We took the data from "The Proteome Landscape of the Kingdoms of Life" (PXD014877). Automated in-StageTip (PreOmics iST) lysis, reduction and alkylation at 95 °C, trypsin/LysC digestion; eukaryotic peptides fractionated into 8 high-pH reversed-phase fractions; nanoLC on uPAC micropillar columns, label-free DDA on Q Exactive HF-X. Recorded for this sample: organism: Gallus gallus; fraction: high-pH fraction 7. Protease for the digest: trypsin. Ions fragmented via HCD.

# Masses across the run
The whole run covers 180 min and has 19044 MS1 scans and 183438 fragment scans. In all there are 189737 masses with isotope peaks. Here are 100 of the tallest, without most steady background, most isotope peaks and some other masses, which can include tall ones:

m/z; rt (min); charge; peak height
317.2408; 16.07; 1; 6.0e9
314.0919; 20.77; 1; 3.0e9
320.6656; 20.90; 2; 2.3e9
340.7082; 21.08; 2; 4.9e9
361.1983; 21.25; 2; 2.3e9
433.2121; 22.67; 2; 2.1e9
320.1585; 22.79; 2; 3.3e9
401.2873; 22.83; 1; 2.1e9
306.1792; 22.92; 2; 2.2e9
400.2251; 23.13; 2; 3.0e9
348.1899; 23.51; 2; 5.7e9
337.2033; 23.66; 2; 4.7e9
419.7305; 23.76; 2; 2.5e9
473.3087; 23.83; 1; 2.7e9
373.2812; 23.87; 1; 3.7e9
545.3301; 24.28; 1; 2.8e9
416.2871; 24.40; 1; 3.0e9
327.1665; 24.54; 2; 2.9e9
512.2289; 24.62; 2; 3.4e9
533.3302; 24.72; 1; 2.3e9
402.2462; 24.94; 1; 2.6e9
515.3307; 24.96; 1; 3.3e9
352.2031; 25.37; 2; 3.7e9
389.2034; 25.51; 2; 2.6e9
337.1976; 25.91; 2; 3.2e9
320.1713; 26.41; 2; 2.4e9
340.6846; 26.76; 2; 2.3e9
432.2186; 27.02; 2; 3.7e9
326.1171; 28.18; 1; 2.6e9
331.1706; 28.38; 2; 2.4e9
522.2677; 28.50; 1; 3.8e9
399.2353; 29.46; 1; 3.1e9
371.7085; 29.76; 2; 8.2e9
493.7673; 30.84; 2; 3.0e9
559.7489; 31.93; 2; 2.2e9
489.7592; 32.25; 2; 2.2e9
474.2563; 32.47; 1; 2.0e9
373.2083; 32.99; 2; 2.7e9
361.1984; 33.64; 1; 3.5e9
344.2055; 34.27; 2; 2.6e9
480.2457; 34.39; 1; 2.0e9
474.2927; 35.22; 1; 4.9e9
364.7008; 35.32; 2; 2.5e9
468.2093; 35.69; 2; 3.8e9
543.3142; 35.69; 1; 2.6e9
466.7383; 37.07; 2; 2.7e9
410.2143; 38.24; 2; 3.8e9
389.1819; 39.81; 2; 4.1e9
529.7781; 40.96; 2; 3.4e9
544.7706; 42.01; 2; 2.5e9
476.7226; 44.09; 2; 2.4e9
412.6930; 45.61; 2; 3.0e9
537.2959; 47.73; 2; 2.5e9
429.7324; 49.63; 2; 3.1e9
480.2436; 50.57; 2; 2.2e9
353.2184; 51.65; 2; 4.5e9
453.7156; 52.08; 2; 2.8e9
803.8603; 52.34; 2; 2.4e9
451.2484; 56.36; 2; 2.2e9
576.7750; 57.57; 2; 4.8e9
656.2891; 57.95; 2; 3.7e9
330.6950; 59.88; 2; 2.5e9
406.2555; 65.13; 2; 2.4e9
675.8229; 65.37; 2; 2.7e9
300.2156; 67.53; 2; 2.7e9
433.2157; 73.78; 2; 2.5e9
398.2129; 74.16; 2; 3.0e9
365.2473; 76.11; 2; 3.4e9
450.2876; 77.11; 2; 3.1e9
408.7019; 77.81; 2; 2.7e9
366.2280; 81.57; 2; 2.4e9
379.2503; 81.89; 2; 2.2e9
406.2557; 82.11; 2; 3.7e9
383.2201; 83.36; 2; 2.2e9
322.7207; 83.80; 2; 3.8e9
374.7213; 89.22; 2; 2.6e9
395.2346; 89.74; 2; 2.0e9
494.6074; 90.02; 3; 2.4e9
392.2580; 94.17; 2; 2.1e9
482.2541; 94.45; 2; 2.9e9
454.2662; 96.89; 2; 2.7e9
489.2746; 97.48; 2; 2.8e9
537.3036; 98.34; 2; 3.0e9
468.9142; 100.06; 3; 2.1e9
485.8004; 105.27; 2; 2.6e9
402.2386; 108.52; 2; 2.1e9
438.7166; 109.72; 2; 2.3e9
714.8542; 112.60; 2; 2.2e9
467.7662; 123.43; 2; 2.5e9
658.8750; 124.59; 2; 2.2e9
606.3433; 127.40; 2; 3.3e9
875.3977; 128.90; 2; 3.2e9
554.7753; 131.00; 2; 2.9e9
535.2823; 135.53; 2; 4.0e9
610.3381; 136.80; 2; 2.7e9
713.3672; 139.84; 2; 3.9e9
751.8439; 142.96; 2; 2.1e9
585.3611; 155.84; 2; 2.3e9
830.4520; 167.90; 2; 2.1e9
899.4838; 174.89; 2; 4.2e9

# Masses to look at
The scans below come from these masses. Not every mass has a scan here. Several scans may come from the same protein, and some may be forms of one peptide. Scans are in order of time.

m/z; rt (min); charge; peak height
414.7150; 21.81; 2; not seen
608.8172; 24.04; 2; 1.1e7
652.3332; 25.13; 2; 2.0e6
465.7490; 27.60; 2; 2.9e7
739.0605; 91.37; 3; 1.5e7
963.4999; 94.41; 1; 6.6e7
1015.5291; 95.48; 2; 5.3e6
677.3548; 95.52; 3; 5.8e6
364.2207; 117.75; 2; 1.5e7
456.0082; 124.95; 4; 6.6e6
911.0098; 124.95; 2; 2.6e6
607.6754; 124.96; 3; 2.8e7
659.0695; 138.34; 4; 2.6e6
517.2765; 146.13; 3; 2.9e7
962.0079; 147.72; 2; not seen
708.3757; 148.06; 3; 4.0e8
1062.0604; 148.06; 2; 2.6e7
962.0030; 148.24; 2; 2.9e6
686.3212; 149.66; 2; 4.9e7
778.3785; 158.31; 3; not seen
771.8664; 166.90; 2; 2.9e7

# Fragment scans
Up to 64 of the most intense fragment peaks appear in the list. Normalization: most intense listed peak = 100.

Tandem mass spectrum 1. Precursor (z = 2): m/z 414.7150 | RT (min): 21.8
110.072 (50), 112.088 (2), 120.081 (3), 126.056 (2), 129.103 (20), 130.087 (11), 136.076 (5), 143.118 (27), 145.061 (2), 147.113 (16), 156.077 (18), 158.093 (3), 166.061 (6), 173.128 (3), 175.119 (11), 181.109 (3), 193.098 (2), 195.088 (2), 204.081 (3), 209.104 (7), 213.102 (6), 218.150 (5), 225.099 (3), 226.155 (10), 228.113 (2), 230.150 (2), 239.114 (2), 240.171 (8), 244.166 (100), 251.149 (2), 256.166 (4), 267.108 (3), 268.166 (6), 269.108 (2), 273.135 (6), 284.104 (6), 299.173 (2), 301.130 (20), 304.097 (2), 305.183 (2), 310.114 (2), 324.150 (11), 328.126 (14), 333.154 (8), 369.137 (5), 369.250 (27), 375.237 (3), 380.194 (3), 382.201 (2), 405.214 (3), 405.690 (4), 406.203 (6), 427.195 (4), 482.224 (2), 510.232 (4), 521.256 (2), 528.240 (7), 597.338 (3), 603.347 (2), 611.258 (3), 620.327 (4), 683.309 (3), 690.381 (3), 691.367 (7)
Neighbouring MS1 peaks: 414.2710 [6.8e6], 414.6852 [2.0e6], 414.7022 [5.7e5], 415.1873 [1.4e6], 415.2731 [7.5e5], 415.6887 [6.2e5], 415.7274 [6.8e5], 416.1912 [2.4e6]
Leading candidate: HAVSEGTK
Chance of being right: 99%
From: Histone H2B 1/2/3/4/6 (H2B-I, P0C1H3) (or a close relative)
Labelled peaks: {"110.072": "immonium H", "129.103": "y1-H2O", "130.087": "y1-NH3", "147.113": "y1", "181.109": "a2", "209.104": "b2", "230.150": "y2-H2O", "305.183": "y3", "406.203": "p-NH3++", "521.256": "y5", "620.327": "y6", "691.367": "y7"}

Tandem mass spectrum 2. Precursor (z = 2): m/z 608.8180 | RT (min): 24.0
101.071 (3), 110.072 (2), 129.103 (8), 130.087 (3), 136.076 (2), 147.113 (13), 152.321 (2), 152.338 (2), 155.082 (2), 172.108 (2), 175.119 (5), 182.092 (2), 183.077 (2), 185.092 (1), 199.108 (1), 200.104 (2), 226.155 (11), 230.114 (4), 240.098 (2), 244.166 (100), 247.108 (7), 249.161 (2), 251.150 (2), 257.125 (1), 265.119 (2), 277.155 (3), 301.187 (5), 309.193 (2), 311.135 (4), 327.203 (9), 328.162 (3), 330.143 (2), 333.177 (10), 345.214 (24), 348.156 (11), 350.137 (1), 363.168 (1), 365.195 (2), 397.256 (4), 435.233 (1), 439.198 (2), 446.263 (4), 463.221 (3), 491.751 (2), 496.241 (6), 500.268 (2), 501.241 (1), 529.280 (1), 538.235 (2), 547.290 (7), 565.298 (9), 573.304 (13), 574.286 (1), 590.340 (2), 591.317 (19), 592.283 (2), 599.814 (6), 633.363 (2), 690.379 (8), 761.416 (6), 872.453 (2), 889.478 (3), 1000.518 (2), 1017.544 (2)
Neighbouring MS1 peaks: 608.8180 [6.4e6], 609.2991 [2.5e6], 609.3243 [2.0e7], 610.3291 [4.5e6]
Leading candidate: QAQQAGGSQTLK
Chance of being right: 99%
From: Septin (RCJMB04_3d14, Q5ZM42)
Labelled peaks: {"101.071": "a1", "129.103": "y1-H2O", "130.087": "y1-NH3", "147.113": "y1", "172.108": "a2", "182.092": "b2-H2O", "183.077": "b2-NH3", "200.104": "b2", "311.135": "b3-NH3", "328.162": "b3", "439.198": "b4-NH3", "500.268": "y10-H2O++", "599.814": "p-H2O++", "633.363": "y6", "690.379": "y7", "761.416": "y8", "872.453": "y9-NH3", "889.478": "y9", "1000.518": "y10-NH3", "1017.544": "y10"}

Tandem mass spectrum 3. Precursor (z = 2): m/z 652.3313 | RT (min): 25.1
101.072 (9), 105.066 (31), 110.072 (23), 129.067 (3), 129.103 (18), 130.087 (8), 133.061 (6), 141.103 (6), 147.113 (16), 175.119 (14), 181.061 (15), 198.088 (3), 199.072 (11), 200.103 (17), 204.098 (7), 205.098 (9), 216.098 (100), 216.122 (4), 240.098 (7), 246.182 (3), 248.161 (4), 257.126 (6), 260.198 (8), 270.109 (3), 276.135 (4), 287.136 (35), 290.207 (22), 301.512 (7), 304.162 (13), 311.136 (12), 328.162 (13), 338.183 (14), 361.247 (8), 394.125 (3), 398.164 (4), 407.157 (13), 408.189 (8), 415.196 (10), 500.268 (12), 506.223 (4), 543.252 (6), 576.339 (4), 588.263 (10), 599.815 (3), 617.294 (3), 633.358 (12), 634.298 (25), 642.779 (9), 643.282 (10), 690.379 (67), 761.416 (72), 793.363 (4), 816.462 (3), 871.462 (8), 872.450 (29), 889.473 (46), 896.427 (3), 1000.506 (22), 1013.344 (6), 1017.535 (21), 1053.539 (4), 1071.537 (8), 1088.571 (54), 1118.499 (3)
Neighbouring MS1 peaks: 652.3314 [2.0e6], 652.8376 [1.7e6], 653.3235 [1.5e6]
Compared with scan 2, the neutral mass is about 87.03 Da heavier. Recurring here: scan 2's y1, y6, y7, y8, y9 and y10. Shifted by that mass: that scan's b2 to 287.136 (b3 here), b3 to 415.196 (b4 here).
Leading candidate: SQAQQAGGSQTLK
Chance of being right: 99%
From: Septin (RCJMB04_3d14, Q5ZM42)
Labelled peaks: {"101.072": "immonium Q", "129.067": "int AG", "129.103": "y1-H2O", "130.087": "y1-NH3", "147.113": "y1", "198.088": "b2-H2O", "199.072": "b2-NH3", "200.103": "int QA", "216.098": "b2", "257.126": "int QQ", "260.198": "y2", "270.109": "b3-NH3", "287.136": "b3", "328.162": "int QAQ", "361.247": "y3", "398.164": "b4-NH3", "415.196": "b4", "500.268": "y10-H2O++", "543.252": "b5", "576.339": "y5", "599.815": "y12-H2O++", "633.358": "y6", "690.379": "y7", "761.416": "y8", "871.462": "y9-H2O", "872.450": "y9-NH3", "889.473": "y9", "1000.506": "y10-NH3", "1017.535": "y10", "1071.537": "y11-NH3", "1088.571": "y11"}

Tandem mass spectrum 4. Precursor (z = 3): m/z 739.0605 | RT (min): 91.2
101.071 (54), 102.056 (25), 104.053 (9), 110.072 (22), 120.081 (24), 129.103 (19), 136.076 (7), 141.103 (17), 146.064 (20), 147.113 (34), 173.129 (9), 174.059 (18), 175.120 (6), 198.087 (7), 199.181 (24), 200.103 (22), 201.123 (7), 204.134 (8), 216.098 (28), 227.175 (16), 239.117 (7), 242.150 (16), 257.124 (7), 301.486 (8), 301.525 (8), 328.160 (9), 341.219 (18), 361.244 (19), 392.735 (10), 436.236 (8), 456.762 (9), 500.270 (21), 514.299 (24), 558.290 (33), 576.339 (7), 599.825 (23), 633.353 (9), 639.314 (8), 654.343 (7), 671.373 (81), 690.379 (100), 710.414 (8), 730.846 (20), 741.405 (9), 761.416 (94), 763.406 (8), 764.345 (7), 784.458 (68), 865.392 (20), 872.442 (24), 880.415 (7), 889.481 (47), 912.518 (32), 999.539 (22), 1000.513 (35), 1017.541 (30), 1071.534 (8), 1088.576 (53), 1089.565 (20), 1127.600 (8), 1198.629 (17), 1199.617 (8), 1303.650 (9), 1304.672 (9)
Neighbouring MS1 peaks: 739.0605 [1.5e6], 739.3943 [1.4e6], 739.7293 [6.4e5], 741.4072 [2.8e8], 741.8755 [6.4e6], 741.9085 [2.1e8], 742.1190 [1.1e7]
Leading candidate: K[Carbamidomethyl]TAAELLQSQAQQAGGSQTLK
Chance of being right: 45%
Not ruled out: KTAAE[Carbamidomethyl]LLQSQAQQAGGSQTLK (confidence 20%); [Carbamidomethyl]-KTAAELLQSQAQQAGGSQTLK (confidence 5%)
Too few site-determining ions to place the modification firmly.
From: Septin (RCJMB04_3d14, Q5ZM42), if the peptide is right
Labelled peaks (first sequence): {"101.071": "immonium Q", "102.056": "immonium E", "129.103": "y1-H2O", "147.113": "y1", "198.087": "int QS-H2O", "199.181": "int LL-CO", "200.103": "int QA", "216.098": "int QS", "227.175": "int LL", "242.150": "int LQ", "257.124": "int QQ", "328.160": "int QAQ", "361.244": "y3", "392.735": "b7++", "436.236": "y9-H2O++", "456.762": "b8++", "500.270": "b9++", "558.290": "b5", "576.339": "y5", "599.825": "b11++", "633.353": "y6", "654.343": "b6-NH3", "671.373": "b6", "690.379": "y7", "761.416": "y8", "763.406": "b14++", "784.458": "b7", "872.442": "y9-NH3", "889.481": "y9", "912.518": "b8", "999.539": "b9", "1000.513": "y10-NH3", "1017.541": "y10", "1071.534": "y11-NH3", "1088.576": "y11", "1127.600": "b10", "1198.629": "b11", "1199.617": "y12-NH3", "1303.650": "y13"}

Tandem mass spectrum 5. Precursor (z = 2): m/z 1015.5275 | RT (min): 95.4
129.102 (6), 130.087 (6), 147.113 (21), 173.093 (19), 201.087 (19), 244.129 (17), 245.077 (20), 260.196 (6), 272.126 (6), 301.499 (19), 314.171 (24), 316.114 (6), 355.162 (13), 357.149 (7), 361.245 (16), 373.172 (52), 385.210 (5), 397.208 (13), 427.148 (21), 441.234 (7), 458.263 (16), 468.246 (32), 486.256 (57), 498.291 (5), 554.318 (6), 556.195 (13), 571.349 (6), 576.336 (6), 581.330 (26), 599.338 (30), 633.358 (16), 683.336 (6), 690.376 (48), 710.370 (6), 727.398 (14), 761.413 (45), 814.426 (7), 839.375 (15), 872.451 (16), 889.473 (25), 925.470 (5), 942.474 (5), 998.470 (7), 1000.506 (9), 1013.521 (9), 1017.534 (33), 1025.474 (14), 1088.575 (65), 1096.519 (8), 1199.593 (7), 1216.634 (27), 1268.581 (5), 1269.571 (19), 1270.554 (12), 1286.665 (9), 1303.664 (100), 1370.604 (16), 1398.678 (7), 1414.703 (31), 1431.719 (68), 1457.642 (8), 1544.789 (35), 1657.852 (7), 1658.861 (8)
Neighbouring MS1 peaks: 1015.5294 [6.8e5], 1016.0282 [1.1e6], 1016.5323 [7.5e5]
Relative to scan 3, the neutral mass is about 726.39 Da heavier. The peaks in common include that scan's y3, y5, y6, y7, y8, y9, y10 and y11. Shifted by that mass: that scan's b3 to 1013.521 (b10 here).
Leading candidate: TAAELLQSQAQQAGGSQTLK
Chance of being right: 99%
From: Septin (RCJMB04_3d14, Q5ZM42)
Labelled peaks: {"129.102": "y1-H2O", "130.087": "y1-NH3", "147.113": "y1", "173.093": "b2", "201.087": "int AE", "244.129": "b3", "260.196": "y2", "272.126": "int AAE", "314.171": "int AEL", "355.162": "b4-H2O", "361.245": "y3", "373.172": "b4", "385.210": "int AAEL", "458.263": "a5", "468.246": "b5-H2O", "486.256": "b5", "571.349": "a6", "576.336": "y5", "581.330": "b6-H2O", "599.338": "b6", "633.358": "y6", "690.376": "y7", "710.370": "b7-NH3", "727.398": "b7", "761.413": "y8", "814.426": "b8", "872.451": "y9-NH3", "889.473": "y9", "925.470": "b9-NH3", "1000.506": "y10-NH3", "1013.521": "b10", "1017.534": "y10", "1088.575": "y11", "1199.593": "y12-NH3", "1216.634": "y12", "1303.664": "y13", "1414.703": "y14-NH3", "1431.719": "y14", "1544.789": "y15"}

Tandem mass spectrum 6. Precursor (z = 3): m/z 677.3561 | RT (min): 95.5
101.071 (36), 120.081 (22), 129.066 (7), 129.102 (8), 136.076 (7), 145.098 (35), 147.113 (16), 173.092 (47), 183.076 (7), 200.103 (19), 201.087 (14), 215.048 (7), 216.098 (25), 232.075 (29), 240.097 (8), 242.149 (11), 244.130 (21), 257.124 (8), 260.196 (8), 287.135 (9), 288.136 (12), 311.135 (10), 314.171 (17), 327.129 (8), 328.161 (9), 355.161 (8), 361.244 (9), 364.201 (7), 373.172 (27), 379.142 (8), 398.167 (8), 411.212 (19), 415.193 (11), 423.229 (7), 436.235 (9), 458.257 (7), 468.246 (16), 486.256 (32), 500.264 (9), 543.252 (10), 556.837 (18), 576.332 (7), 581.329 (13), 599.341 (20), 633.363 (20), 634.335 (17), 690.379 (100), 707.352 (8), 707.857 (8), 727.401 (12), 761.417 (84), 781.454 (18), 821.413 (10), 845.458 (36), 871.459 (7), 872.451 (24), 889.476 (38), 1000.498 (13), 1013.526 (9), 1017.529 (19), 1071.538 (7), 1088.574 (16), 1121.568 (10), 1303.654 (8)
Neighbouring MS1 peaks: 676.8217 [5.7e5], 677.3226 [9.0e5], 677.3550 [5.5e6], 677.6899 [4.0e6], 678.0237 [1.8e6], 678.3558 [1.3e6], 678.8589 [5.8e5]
The same neutral mass as scan 5, in a different charge state and at about the same time. Recurring here: scan 5's y5, y6, y7, y8, y9, y10, y11 and y13.
Leading candidate: TAAELLQSQAQQAGGSQTLK
Chance of being right: 99%
From: Septin (RCJMB04_3d14, Q5ZM42)
Labelled peaks: {"101.071": "immonium Q", "129.066": "int AG", "129.102": "y1-H2O", "145.098": "a2", "147.113": "y1", "173.092": "b2", "183.076": "int AE-H2O", "200.103": "int QA", "201.087": "int AE", "216.098": "int QS", "242.149": "int LQ", "244.130": "b3", "257.124": "int QQ", "260.196": "y2", "287.135": "int SQA", "314.171": "int AEL", "328.161": "int QAQ", "355.161": "b4-H2O", "361.244": "y3", "373.172": "b4", "415.193": "int QSQA", "436.235": "y9-H2O++", "468.246": "b5-H2O", "486.256": "b5", "500.264": "y10-H2O++", "576.332": "y5", "581.329": "b6-H2O", "599.341": "b6", "633.363": "y6", "690.379": "y7", "707.352": "y14-H2O++", "707.857": "y14-NH3++", "727.401": "b7", "761.417": "y8", "871.459": "y9-H2O", "872.451": "y9-NH3", "889.476": "y9", "1000.498": "y10-NH3", "1013.526": "b10", "1017.529": "y10", "1071.538": "y11-NH3", "1088.574": "y11", "1303.654": "y13"}

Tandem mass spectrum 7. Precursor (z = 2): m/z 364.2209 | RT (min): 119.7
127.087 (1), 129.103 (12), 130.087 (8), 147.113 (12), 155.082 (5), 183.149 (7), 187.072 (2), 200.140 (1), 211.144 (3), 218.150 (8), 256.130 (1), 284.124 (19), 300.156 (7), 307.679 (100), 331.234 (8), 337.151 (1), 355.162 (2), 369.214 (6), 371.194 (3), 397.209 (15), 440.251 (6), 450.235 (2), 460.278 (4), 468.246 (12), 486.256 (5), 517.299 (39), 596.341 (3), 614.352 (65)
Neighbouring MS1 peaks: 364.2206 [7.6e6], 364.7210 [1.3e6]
Leading candidate: LPGELAK
Chance of being right: 95%
From: Histone H2B 1/2/3/4/6 (H2B-I, P0C1H3) (or a close relative)
Labelled peaks: {"127.087": "int PG-CO", "129.103": "y1-H2O", "130.087": "y1-NH3", "147.113": "y1", "155.082": "int PG", "183.149": "a2", "187.072": "int GE", "200.140": "y2-H2O", "211.144": "b2", "218.150": "y2", "284.124": "int PGE", "300.156": "int GEL", "307.679": "y6++", "331.234": "y3", "369.214": "a4", "371.194": "int GELA", "397.209": "b4", "460.278": "y4", "468.246": "int PGELA", "517.299": "y5", "596.341": "y6-H2O", "614.352": "y6"}

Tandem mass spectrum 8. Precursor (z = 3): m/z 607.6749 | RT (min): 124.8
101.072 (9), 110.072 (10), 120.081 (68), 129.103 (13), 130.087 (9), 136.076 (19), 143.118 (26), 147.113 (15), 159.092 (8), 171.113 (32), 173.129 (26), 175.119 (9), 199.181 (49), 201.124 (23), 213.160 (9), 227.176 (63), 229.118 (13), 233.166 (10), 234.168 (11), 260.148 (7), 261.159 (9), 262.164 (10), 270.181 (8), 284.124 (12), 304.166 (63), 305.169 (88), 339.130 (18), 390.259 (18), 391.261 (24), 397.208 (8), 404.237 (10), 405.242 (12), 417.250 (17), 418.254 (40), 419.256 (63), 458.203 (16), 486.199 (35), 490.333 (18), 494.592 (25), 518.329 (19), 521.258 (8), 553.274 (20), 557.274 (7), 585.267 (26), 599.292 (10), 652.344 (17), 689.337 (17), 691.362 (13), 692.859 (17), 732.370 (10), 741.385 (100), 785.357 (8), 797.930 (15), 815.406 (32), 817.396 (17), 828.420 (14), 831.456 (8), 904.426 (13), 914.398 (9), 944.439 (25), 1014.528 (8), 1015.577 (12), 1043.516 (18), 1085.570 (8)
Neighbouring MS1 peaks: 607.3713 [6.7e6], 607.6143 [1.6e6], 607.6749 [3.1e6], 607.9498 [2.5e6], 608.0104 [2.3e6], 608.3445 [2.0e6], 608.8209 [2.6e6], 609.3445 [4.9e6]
Compared with scan 1, the neutral mass is about 992.59 Da heavier. The peaks in common include scan 1's y1, y5 and y7.
Leading candidate: LLLPGELAK[Carboxymethyl]HAVSEGTK
Chance of being right: 70%
From: Histone H2B 1/2/3/4/6 (H2B-I, P0C1H3) (or a close relative), if the peptide is right
Labelled peaks: {"110.072": "immonium H", "129.103": "y1-H2O", "130.087": "y1-NH3", "147.113": "y1", "199.181": "a2", "227.176": "b2", "284.124": "int PGE", "397.208": "int LPGE", "494.592": "y14+++", "521.258": "y5", "691.362": "y7", "692.859": "y13++", "741.385": "y14++", "797.930": "y15++", "828.420": "y8", "1014.528": "y9", "1085.570": "y10"}

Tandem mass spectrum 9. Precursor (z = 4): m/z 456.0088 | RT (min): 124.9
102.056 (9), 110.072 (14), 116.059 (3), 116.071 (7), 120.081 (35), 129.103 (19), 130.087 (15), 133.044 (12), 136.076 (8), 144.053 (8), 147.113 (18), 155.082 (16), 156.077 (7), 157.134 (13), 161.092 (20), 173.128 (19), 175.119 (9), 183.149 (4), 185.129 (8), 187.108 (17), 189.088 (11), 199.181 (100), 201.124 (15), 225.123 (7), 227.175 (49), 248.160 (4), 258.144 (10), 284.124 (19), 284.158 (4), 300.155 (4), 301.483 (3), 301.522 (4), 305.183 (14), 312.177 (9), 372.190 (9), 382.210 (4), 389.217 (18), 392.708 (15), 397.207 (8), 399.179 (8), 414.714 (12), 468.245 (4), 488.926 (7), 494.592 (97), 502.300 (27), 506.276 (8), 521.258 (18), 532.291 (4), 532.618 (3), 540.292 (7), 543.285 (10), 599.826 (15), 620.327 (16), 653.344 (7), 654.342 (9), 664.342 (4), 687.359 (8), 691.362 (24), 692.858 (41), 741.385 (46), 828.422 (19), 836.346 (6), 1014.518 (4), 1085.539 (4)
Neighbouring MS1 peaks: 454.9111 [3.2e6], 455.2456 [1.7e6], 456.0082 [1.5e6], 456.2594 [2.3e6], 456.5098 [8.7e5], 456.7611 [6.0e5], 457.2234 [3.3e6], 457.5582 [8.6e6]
Against scan 1, this peptide measures about 992.59 Da heavier. Recurring here: that scan's y1, y3, y5, y6 and y7.
Leading candidate: LLLPGELAK[Carboxymethyl]HAVSEGTK
Chance of being right: 70%
From: Histone H2B 1/2/3/4/6 (H2B-I, P0C1H3) (or a close relative), if the peptide is right
Labelled peaks: {"102.056": "immonium E", "110.072": "immonium H", "116.071": "y2-NH3++", "129.103": "y1-H2O", "130.087": "y1-NH3", "147.113": "y1", "155.082": "int PG", "157.134": "int LA-CO", "185.129": "int LA", "187.108": "int VS", "199.181": "a2", "227.175": "b2", "248.160": "y2", "258.144": "int AK[Carboxymethyl]", "284.124": "int PGE", "300.155": "int GEL", "305.183": "y3", "397.207": "int LPGE", "414.714": "y8++", "468.245": "int PGELA", "494.592": "y14+++", "506.276": "b14+++", "521.258": "y5", "532.291": "y15+++", "543.285": "y10++", "599.826": "y11++", "620.327": "y6", "654.342": "int PGELAK[Carboxymethyl]", "664.342": "y12++", "691.362": "y7", "692.858": "y13++", "741.385": "y14++", "828.422": "y8", "1014.518": "y9"}

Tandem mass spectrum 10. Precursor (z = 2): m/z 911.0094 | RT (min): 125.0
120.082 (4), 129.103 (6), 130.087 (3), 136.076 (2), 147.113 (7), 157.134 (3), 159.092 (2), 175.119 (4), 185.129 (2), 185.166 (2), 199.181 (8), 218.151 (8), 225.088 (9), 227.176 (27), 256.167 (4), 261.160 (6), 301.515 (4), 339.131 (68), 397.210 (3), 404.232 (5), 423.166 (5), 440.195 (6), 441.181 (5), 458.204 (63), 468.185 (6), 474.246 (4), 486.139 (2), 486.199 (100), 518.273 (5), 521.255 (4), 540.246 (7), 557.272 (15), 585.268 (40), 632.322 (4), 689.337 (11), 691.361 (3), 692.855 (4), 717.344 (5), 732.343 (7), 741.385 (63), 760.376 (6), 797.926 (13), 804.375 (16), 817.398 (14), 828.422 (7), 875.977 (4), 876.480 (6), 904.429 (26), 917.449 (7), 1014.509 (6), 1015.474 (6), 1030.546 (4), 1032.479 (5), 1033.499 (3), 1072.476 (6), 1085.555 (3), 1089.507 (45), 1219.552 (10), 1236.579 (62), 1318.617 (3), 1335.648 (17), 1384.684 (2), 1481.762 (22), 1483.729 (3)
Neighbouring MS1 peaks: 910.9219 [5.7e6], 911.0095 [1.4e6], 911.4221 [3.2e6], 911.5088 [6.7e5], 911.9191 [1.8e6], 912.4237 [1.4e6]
Compared with scan 1, the neutral mass is about 992.59 Da heavier. Recurring here: that scan's y1, y5 and y7.
Leading candidate: LLLPGELAK[Carboxymethyl]HAVSEGTK
Chance of being right: 70%
From: Histone H2B 1/2/3/4/6 (H2B-I, P0C1H3) (or a close relative), if the peptide is right
Labelled peaks: {"129.103": "y1-H2O", "130.087": "y1-NH3", "147.113": "y1", "199.181": "a2", "227.176": "b2", "397.210": "int LPGE", "521.255": "y5", "691.361": "y7", "692.855": "y13++", "741.385": "y14++", "797.926": "y15++", "828.422": "y8", "1014.509": "y9", "1085.555": "y10", "1481.762": "y14"}

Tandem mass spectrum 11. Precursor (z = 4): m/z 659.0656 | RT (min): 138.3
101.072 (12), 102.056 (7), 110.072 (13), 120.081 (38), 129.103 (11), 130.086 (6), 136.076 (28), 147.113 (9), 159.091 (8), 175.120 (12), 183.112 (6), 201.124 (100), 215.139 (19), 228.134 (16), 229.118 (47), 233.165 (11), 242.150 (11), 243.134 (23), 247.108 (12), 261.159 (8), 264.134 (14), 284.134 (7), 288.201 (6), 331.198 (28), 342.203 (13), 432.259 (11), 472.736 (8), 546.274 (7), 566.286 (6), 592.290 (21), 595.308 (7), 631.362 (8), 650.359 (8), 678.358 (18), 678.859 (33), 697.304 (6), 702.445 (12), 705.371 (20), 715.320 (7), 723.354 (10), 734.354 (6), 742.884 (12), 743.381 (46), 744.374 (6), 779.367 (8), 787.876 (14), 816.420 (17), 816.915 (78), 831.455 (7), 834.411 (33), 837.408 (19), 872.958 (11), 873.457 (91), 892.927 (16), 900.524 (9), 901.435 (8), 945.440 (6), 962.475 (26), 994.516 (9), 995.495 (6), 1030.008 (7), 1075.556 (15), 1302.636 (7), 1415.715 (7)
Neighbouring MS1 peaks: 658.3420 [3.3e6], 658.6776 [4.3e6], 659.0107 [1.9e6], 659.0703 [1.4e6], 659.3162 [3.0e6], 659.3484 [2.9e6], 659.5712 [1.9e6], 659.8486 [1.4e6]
Leading candidate: QYPWGTVQVENEAHC[Carbamidomethyl]DFVK[Carbamidomethyl]LR
Chance of being right: 35%
From: Septin (RCJMB04_3d14, Q5ZM42), if the peptide is right
Labelled peaks: {"101.072": "a1", "102.056": "immonium E", "110.072": "immonium H", "120.081": "immonium F", "136.076": "immonium Y", "159.091": "immonium W", "175.120": "y1", "264.134": "a2", "288.201": "y2", "432.259": "int FVK[Carbamidomethyl]", "566.286": "y8++", "715.320": "b6-H2O", "723.354": "y11++", "779.367": "y12-NH3++", "787.876": "y12++", "837.408": "y13++", "892.927": "y14-NH3++", "901.435": "y14++", "994.516": "y7", "1030.008": "y17++", "1302.636": "b11"}

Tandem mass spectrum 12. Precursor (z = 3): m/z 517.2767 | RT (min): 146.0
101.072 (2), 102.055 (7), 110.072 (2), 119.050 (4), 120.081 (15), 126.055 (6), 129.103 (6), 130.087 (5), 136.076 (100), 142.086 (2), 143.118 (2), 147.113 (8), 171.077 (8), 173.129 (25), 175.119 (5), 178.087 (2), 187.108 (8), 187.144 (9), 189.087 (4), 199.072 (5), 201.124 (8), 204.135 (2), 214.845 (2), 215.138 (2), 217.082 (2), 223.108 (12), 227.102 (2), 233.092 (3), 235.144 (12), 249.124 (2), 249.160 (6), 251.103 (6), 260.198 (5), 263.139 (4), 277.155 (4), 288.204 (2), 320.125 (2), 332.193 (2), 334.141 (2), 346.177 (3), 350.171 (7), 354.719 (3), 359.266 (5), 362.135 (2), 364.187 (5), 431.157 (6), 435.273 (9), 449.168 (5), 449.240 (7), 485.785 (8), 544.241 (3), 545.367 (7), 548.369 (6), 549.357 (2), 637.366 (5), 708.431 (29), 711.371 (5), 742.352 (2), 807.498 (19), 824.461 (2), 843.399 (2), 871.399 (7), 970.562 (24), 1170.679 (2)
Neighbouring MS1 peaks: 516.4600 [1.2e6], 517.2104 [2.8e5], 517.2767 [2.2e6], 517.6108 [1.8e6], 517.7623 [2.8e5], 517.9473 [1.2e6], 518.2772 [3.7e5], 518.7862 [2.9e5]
Leading candidate: ESYSIYVYK[Carboxymethyl]VLK
Chance of being right: 75%
From: Histone H2B 1/2/3/4/6 (H2B-I, P0C1H3) (or a close relative), if the peptide is right
Labelled peaks: {"102.055": "a1", "129.103": "y1-H2O", "130.087": "y1-NH3", "136.076": "immonium Y", "147.113": "y1", "173.129": "int SI-CO", "189.087": "a2", "199.072": "b2-H2O", "201.124": "int SI", "217.082": "b2", "223.108": "int SY-CO", "233.092": "int SY-H2O", "235.144": "int YV-CO", "249.160": "int IY-CO", "251.103": "int SY", "260.198": "y2", "263.139": "int YV", "277.155": "int IY", "346.177": "int YSI-H2O", "350.171": "int YK[Carboxymethyl]", "354.719": "y5++", "359.266": "y3", "362.135": "b3-H2O", "364.187": "int YSI", "449.168": "b4-H2O", "449.240": "int VYK[Carboxymethyl]", "485.785": "y7++", "545.367": "y4", "708.431": "y5", "807.498": "y6", "970.562": "y7", "1170.679": "y9"}

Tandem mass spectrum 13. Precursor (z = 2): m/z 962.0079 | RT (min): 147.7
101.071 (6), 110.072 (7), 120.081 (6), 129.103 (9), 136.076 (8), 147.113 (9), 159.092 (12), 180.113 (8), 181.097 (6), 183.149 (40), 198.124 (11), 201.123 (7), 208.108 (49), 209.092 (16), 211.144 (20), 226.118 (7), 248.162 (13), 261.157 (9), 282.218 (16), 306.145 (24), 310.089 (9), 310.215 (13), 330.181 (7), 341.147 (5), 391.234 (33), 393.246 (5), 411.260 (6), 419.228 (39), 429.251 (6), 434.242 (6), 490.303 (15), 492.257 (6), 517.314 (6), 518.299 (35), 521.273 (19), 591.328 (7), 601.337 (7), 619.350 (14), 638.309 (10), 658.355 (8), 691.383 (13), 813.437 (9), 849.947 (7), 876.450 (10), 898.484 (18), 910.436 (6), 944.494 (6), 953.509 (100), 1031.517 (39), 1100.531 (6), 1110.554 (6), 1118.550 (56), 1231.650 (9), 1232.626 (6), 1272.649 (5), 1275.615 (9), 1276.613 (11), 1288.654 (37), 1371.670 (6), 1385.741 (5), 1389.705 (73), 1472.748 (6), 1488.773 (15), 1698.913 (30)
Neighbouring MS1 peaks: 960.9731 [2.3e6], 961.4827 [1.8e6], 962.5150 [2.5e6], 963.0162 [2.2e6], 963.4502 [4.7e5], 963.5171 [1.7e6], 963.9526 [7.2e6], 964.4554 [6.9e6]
Leading candidate: PLSGHVGFDSLPDQLVNK
Chance of being right: 50%
From: Septin (RCJMB04_3d14, Q5ZM42), if the peptide is right
Labelled peaks: {"101.071": "immonium Q", "110.072": "immonium H", "120.081": "immonium F", "129.103": "y1-H2O", "147.113": "y1", "183.149": "a2", "211.144": "b2", "261.157": "y2", "492.257": "b5", "591.328": "b6", "813.437": "y7", "910.436": "b9", "1110.554": "b11"}

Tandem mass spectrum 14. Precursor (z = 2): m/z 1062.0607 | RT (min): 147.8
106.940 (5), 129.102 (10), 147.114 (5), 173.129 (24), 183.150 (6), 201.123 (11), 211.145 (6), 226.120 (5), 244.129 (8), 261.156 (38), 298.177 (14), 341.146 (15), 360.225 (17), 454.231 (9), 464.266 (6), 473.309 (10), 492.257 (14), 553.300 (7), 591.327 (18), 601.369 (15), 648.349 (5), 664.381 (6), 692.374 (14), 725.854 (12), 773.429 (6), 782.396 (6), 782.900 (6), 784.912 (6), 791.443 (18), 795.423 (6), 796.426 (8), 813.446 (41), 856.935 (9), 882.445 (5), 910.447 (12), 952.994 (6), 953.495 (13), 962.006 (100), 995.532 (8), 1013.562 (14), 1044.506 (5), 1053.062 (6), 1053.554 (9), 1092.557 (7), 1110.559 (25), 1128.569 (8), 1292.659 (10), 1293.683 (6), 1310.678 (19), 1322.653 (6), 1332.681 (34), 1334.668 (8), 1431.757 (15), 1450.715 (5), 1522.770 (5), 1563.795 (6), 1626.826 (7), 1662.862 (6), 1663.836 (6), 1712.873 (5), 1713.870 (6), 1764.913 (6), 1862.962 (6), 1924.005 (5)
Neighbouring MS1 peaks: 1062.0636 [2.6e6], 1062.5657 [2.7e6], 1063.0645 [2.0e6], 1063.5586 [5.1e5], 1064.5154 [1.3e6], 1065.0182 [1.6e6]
Leading candidate: TVPLSGHVGFDSLPDQLVNK
Chance of being right: 99%
From: Septin (RCJMB04_3d14, Q5ZM42)
Labelled peaks: {"129.102": "y1-H2O", "147.114": "y1", "173.129": "a2", "183.150": "int PL-CO", "201.123": "b2", "211.145": "int PL", "244.129": "y2-NH3", "261.156": "y2", "298.177": "b3", "341.146": "int PDQ", "360.225": "y3", "454.231": "int LPDQ", "473.309": "y4", "492.257": "int PLSGH", "553.300": "int PDQLV", "591.327": "int PLSGHV", "601.369": "y5", "664.381": "a7", "692.374": "b7", "773.429": "b8-H2O", "784.912": "y14++", "791.443": "b8", "796.426": "y7-NH3", "813.446": "y7", "856.935": "y16++", "882.445": "b17++", "952.994": "y18-H2O++", "953.495": "y18-NH3++", "962.006": "y18++", "995.532": "b10", "1013.562": "y9", "1053.062": "p-H2O++", "1053.554": "p-NH3++", "1092.557": "b11-H2O", "1110.559": "b11", "1292.659": "b13-H2O", "1310.678": "b13", "1332.681": "y12", "1431.757": "y13", "1522.770": "b15", "1712.873": "y16", "1713.870": "y16 isotope", "1862.962": "b18"}

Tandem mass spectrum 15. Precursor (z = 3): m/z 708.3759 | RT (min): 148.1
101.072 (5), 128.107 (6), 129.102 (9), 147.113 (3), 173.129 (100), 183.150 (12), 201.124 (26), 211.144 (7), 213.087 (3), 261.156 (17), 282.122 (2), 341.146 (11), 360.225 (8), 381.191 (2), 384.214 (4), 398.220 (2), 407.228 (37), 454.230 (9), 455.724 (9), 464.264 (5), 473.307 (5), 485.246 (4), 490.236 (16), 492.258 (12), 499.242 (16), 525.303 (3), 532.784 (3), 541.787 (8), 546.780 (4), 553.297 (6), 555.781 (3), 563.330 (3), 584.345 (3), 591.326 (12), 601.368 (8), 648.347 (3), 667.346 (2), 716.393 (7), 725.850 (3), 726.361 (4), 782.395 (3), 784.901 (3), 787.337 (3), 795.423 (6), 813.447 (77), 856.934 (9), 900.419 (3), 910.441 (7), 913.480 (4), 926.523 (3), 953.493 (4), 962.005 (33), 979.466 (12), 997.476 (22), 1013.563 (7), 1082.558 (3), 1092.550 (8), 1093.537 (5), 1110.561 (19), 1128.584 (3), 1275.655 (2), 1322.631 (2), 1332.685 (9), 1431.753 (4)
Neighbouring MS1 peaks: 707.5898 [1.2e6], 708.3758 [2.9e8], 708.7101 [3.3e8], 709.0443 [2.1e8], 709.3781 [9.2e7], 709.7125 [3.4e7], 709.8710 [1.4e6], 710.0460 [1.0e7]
Same neutral mass as scan 14, in a different charge state and at about the same time. The peaks in common include that scan's y5, y7, y9, y12, y13, y14++, y16++ and y18++.
Leading candidate: TVPLSGHVGFDSLPDQLVNK
Chance of being right: 99%
From: Septin (RCJMB04_3d14, Q5ZM42)
Labelled peaks: {"101.072": "immonium Q", "129.102": "y1-H2O", "147.113": "y1", "173.129": "a2", "183.150": "int PL-CO", "201.124": "b2", "211.144": "int PL", "213.087": "int PD", "261.156": "y2", "282.122": "int SGH", "341.146": "int PDQ", "360.225": "y3", "381.191": "int SGHV", "398.220": "y7-H2O++", "407.228": "y7++", "454.230": "int LPDQ", "473.307": "y4", "492.258": "int PLSGH", "546.780": "b11-H2O++", "553.297": "int PDQLV", "555.781": "b11++", "584.345": "y5-NH3", "591.326": "int PLSGHV", "601.368": "y5", "667.346": "int PDQLVN", "716.393": "y6", "784.901": "y14++", "813.447": "y7", "856.934": "y16++", "913.480": "y17++", "926.523": "y8", "953.493": "y18-NH3++", "962.005": "y18++", "1013.563": "y9", "1082.558": "a11", "1092.550": "b11-H2O", "1110.561": "b11", "1128.584": "y10", "1275.655": "y11", "1332.685": "y12", "1431.753": "y13"}

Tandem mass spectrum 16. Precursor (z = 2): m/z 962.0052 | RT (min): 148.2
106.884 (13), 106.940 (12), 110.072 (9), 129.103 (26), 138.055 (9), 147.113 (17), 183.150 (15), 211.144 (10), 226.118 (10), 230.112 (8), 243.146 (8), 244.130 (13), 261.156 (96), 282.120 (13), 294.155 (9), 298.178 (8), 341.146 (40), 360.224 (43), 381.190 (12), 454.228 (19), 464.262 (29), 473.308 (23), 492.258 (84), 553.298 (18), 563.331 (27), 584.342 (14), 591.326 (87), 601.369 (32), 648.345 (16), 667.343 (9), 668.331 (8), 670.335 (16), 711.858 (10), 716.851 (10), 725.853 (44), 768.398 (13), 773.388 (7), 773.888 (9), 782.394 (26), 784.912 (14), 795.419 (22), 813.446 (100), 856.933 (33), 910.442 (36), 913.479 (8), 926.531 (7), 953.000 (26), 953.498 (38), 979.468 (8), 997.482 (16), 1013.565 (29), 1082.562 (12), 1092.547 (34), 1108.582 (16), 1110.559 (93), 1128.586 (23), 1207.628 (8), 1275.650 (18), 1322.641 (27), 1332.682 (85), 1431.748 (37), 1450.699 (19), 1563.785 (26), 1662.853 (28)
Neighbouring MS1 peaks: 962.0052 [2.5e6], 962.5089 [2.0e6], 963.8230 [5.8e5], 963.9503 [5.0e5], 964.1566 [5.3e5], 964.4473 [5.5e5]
Relative to scan 15, the neutral mass is about 200.11 Da lighter. Recurring here: that scan's y9, y10, y11, y12, y13, y14++, y16++ and y17++. Moved by the same mass: that scan's b11 to 910.442 (b9 here).
Leading candidate: PLSGHVGFDSLPDQLVNK
Chance of being right: 99%
From: Septin (RCJMB04_3d14, Q5ZM42)
Labelled peaks: {"110.072": "immonium H", "129.103": "y1-H2O", "147.113": "y1", "183.150": "a2", "211.144": "b2", "243.146": "y2-H2O", "244.130": "y2-NH3", "261.156": "y2", "282.120": "int SGH", "294.155": "int GHV", "298.178": "b3", "341.146": "int PDQ", "360.224": "y3", "381.190": "int SGHV", "454.228": "int LPDQ", "464.262": "a5", "473.308": "y4", "492.258": "b5", "553.298": "int PDQLV", "563.331": "a6", "584.342": "y5-NH3", "591.326": "b6", "601.369": "y5", "648.345": "b7", "667.343": "int PDQLVN", "716.851": "b14-H2O++", "725.853": "b14++", "773.388": "b15-H2O++", "773.888": "b15-NH3++", "782.394": "b15++", "784.912": "y14++", "795.419": "b8", "813.446": "y7", "856.933": "y16++", "910.442": "b9", "913.479": "y17++", "926.531": "y8", "953.000": "p-H2O++", "953.498": "p-NH3++", "979.468": "b10-H2O", "997.482": "b10", "1013.565": "y9", "1082.562": "a11", "1092.547": "b11-H2O", "1110.559": "b11", "1128.586": "y10", "1275.650": "y11", "1322.641": "b13", "1332.682": "y12", "1431.748": "y13", "1450.699": "b14", "1563.785": "b15", "1662.853": "b16"}

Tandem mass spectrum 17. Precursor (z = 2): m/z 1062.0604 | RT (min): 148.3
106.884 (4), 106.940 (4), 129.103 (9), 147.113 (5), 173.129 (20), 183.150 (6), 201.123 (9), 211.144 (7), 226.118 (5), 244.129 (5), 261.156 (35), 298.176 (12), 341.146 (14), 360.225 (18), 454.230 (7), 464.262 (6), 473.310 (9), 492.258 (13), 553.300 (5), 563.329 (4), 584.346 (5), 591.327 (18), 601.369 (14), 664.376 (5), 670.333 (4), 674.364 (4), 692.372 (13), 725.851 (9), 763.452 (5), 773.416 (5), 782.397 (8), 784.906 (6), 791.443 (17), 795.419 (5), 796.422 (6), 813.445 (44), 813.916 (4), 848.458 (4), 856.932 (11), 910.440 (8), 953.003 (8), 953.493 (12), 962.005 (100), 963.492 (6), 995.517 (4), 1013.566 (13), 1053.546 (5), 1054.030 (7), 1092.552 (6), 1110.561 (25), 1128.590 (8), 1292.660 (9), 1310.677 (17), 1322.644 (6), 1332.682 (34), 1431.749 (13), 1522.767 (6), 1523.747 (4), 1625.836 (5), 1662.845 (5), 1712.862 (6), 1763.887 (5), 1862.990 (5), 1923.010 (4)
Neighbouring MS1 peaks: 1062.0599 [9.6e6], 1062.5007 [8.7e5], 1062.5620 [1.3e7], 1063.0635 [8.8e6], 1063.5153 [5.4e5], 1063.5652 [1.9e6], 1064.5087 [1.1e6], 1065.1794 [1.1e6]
Same neutral mass as scan 15, in a different charge state and at about the same time. The peaks in common include scan 15's y7, y9, y10, y12, y13, y14++, y16++ and y18++.
Leading candidate: TVPLSGHVGFDSLPDQLVNK
Chance of being right: 99%
From: Septin (RCJMB04_3d14, Q5ZM42)
Labelled peaks: {"129.103": "y1-H2O", "147.113": "y1", "173.129": "a2", "183.150": "int PL-CO", "201.123": "b2", "211.144": "int PL", "244.129": "y2-NH3", "261.156": "y2", "298.176": "b3", "341.146": "int PDQ", "360.225": "y3", "454.230": "int LPDQ", "473.310": "y4", "492.258": "int PLSGH", "553.300": "int PDQLV", "584.346": "y5-NH3", "591.327": "int PLSGHV", "601.369": "y5", "664.376": "a7", "674.364": "b7-H2O", "692.372": "b7", "763.452": "a8", "784.906": "y14++", "791.443": "b8", "796.422": "y7-NH3", "813.445": "y7", "848.458": "b9", "856.932": "y16++", "953.003": "y18-H2O++", "953.493": "y18-NH3++", "962.005": "y18++", "1013.566": "y9", "1053.546": "p-NH3++", "1092.552": "b11-H2O", "1110.561": "b11", "1128.590": "y10", "1292.660": "b13-H2O", "1310.677": "b13", "1332.682": "y12", "1431.749": "y13", "1522.767": "b15", "1625.836": "y15", "1712.862": "y16", "1763.887": "b17", "1862.990": "b18", "1923.010": "y18"}

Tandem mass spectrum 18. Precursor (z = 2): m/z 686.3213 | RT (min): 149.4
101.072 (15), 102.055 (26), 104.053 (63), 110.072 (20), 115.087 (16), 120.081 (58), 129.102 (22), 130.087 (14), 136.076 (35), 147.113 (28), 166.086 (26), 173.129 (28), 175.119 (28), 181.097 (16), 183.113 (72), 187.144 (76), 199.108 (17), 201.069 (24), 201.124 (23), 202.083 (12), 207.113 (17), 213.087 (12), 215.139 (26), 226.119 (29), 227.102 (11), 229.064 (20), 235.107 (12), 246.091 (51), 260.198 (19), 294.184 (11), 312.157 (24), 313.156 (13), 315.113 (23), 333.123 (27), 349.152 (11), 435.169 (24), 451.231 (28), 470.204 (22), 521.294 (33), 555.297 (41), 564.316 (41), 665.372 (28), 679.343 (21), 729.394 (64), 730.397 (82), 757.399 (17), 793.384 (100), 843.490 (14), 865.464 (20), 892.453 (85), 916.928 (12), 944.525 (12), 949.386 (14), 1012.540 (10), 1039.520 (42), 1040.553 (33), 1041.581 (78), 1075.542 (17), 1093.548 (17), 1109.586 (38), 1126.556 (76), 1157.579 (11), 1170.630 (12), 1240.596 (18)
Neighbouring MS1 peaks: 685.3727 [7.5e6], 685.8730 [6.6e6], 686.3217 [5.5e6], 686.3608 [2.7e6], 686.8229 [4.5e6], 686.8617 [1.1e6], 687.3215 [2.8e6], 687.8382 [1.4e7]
Leading candidate: MNSFVNDIFER
Chance of being right: 65%
Not ruled out: MNSFVNDLFER (confidence 30%)
Mass alone cannot separate the I and L versions.
From: Histone H2B 1/2/3/4/6 (H2B-I, P0C1H3) (or a close relative)
Labelled peaks (first sequence): {"102.055": "immonium E", "104.053": "immonium M", "120.081": "immonium F", "175.119": "y1", "229.064": "b2-NH3", "246.091": "b2", "315.113": "b3-H2O", "333.123": "b3", "349.152": "int NSF", "451.231": "y3", "564.316": "y4", "679.343": "y5", "793.384": "y6", "892.453": "y7", "1039.520": "y8", "1126.556": "y9", "1240.596": "y10"}

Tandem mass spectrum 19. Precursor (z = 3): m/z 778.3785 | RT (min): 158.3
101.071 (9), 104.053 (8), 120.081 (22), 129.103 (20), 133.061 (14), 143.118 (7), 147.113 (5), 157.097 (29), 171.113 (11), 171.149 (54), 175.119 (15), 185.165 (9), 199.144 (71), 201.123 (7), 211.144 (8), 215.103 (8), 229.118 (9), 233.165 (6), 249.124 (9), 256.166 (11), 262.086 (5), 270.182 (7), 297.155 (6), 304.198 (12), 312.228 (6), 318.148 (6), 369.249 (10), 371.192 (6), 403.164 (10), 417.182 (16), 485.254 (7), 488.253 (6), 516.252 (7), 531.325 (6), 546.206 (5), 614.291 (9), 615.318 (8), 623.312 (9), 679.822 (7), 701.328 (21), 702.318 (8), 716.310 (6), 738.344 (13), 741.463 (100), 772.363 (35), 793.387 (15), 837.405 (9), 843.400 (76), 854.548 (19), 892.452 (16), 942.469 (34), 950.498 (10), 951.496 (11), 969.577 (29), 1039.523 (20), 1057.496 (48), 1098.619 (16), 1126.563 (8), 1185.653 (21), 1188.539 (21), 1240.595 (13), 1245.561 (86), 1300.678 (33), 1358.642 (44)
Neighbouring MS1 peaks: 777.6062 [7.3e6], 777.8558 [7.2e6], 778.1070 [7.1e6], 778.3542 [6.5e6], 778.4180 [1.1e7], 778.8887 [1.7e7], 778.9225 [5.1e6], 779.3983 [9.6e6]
Leading candidate: TGISSKAM[Oxidation]GIMNSFVNDIFER
Chance of being right: 50%
Not ruled out: TGISSKAMGIM[Oxidation]NSFVNDIFER (confidence 35%)
Too few site-determining ions to place the modification firmly.
From: Histone H2B 1/2/3/4/6 (H2B-I, P0C1H3) (or a close relative)
Labelled peaks (first sequence): {"104.053": "immonium M", "120.081": "immonium F", "175.119": "y1", "793.387": "y6", "892.452": "y7", "1039.523": "y8", "1126.563": "y9", "1240.595": "y10"}

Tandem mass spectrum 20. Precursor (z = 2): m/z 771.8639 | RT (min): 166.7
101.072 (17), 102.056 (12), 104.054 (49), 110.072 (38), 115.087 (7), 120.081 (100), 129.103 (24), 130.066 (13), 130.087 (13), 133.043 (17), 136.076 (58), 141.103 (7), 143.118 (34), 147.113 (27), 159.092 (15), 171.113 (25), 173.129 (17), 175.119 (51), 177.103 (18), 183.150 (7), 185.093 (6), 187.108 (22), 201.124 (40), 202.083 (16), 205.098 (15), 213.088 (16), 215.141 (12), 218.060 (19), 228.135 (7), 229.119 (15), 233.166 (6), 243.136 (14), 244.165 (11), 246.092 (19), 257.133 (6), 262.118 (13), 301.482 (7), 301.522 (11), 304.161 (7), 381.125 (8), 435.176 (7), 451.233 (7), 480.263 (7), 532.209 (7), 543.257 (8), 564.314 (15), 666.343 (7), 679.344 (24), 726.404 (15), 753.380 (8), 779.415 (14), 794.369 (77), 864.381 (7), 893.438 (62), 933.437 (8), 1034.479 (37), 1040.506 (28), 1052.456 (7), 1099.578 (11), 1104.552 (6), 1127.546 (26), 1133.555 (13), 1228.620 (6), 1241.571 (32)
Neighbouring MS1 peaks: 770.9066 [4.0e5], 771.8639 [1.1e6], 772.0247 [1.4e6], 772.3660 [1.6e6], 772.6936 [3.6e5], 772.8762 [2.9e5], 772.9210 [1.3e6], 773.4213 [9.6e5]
Leading candidate: GIMNSFVN[Deamidated]DIFER
Chance of being right: 99%
From: Histone H2B 1/2/3/4/6 (H2B-I, P0C1H3) (or a close relative)
Labelled peaks: {"102.056": "immonium E", "104.054": "immonium M", "120.081": "immonium F", "143.118": "a2", "171.113": "b2", "175.119": "y1", "201.124": "int DI-CO", "202.083": "int NS", "229.119": "int DI", "246.092": "int MN", "304.161": "y2", "451.233": "y3", "564.314": "y4", "679.344": "y5", "794.369": "y6", "864.381": "b8", "893.438": "y7", "1040.506": "y8", "1127.546": "y9", "1241.571": "y10"}

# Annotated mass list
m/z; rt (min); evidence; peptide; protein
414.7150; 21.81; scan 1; HAVSEGTK; H2B-I (or a close relative)
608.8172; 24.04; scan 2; QAQQAGGSQTLK; Septin (Q5ZM42)
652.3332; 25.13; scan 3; SQAQQAGGSQTLK; Septin (Q5ZM42)
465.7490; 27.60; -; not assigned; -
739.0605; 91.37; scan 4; K[Carbamidomethyl]TAAELLQSQAQQAGGSQTLK (only a guess); Septin (Q5ZM42), if the peptide is right
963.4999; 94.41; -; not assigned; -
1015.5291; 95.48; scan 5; TAAELLQSQAQQAGGSQTLK; Septin (Q5ZM42)
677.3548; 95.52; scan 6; TAAELLQSQAQQAGGSQTLK; Septin (Q5ZM42)
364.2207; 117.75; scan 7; LPGELAK; H2B-I (or a close relative)
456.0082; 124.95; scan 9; LLLPGELAK[Carboxymethyl]HAVSEGTK (uncertain); H2B-I (or a close relative), if the peptide is right
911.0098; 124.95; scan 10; LLLPGELAK[Carboxymethyl]HAVSEGTK (uncertain); H2B-I (or a close relative), if the peptide is right
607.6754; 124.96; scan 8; LLLPGELAK[Carboxymethyl]HAVSEGTK (uncertain); H2B-I (or a close relative), if the peptide is right
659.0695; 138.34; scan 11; QYPWGTVQVENEAHC[Carbamidomethyl]DFVK[Carbamidomethyl]LR (only a guess); Septin (Q5ZM42), if the peptide is right
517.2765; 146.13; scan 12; ESYSIYVYK[Carboxymethyl]VLK (uncertain); H2B-I (or a close relative), if the peptide is right
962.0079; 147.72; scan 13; PLSGHVGFDSLPDQLVNK (uncertain); Septin (Q5ZM42), if the peptide is right
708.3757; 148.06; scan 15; TVPLSGHVGFDSLPDQLVNK; Septin (Q5ZM42)
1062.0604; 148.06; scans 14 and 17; TVPLSGHVGFDSLPDQLVNK; Septin (Q5ZM42)
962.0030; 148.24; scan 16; PLSGHVGFDSLPDQLVNK; Septin (Q5ZM42)
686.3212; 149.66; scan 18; MNSFVNDIFER (I or L uncertain); H2B-I (or a close relative)
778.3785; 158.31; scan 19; TGISSKAM[Oxidation]GIMNSFVNDIFER (site uncertain); H2B-I (or a close relative)
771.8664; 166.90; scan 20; GIMNSFVN[Deamidated]DIFER; H2B-I (or a close relative)

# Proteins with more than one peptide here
- Scans 1, 7, 18, 19 and 20: 5 peptides of Histone H2B 1/2/3/4/6 (H2B-I, P0C1H3). These scans cover residues 53-73 and 103-117 of its 126 residues. Each could also come from a close relative. Scans 8, 9, 10 and 12 may belong here too.
- Scans 2, 3, 5, 6, 14, 15, 16 and 17: 5 peptides of Septin (RCJMB04_3d14, Q5ZM42). These scans cover residues 15-34 and 400-419 of its 426 residues. Scans 4, 11 and 13 may belong here too.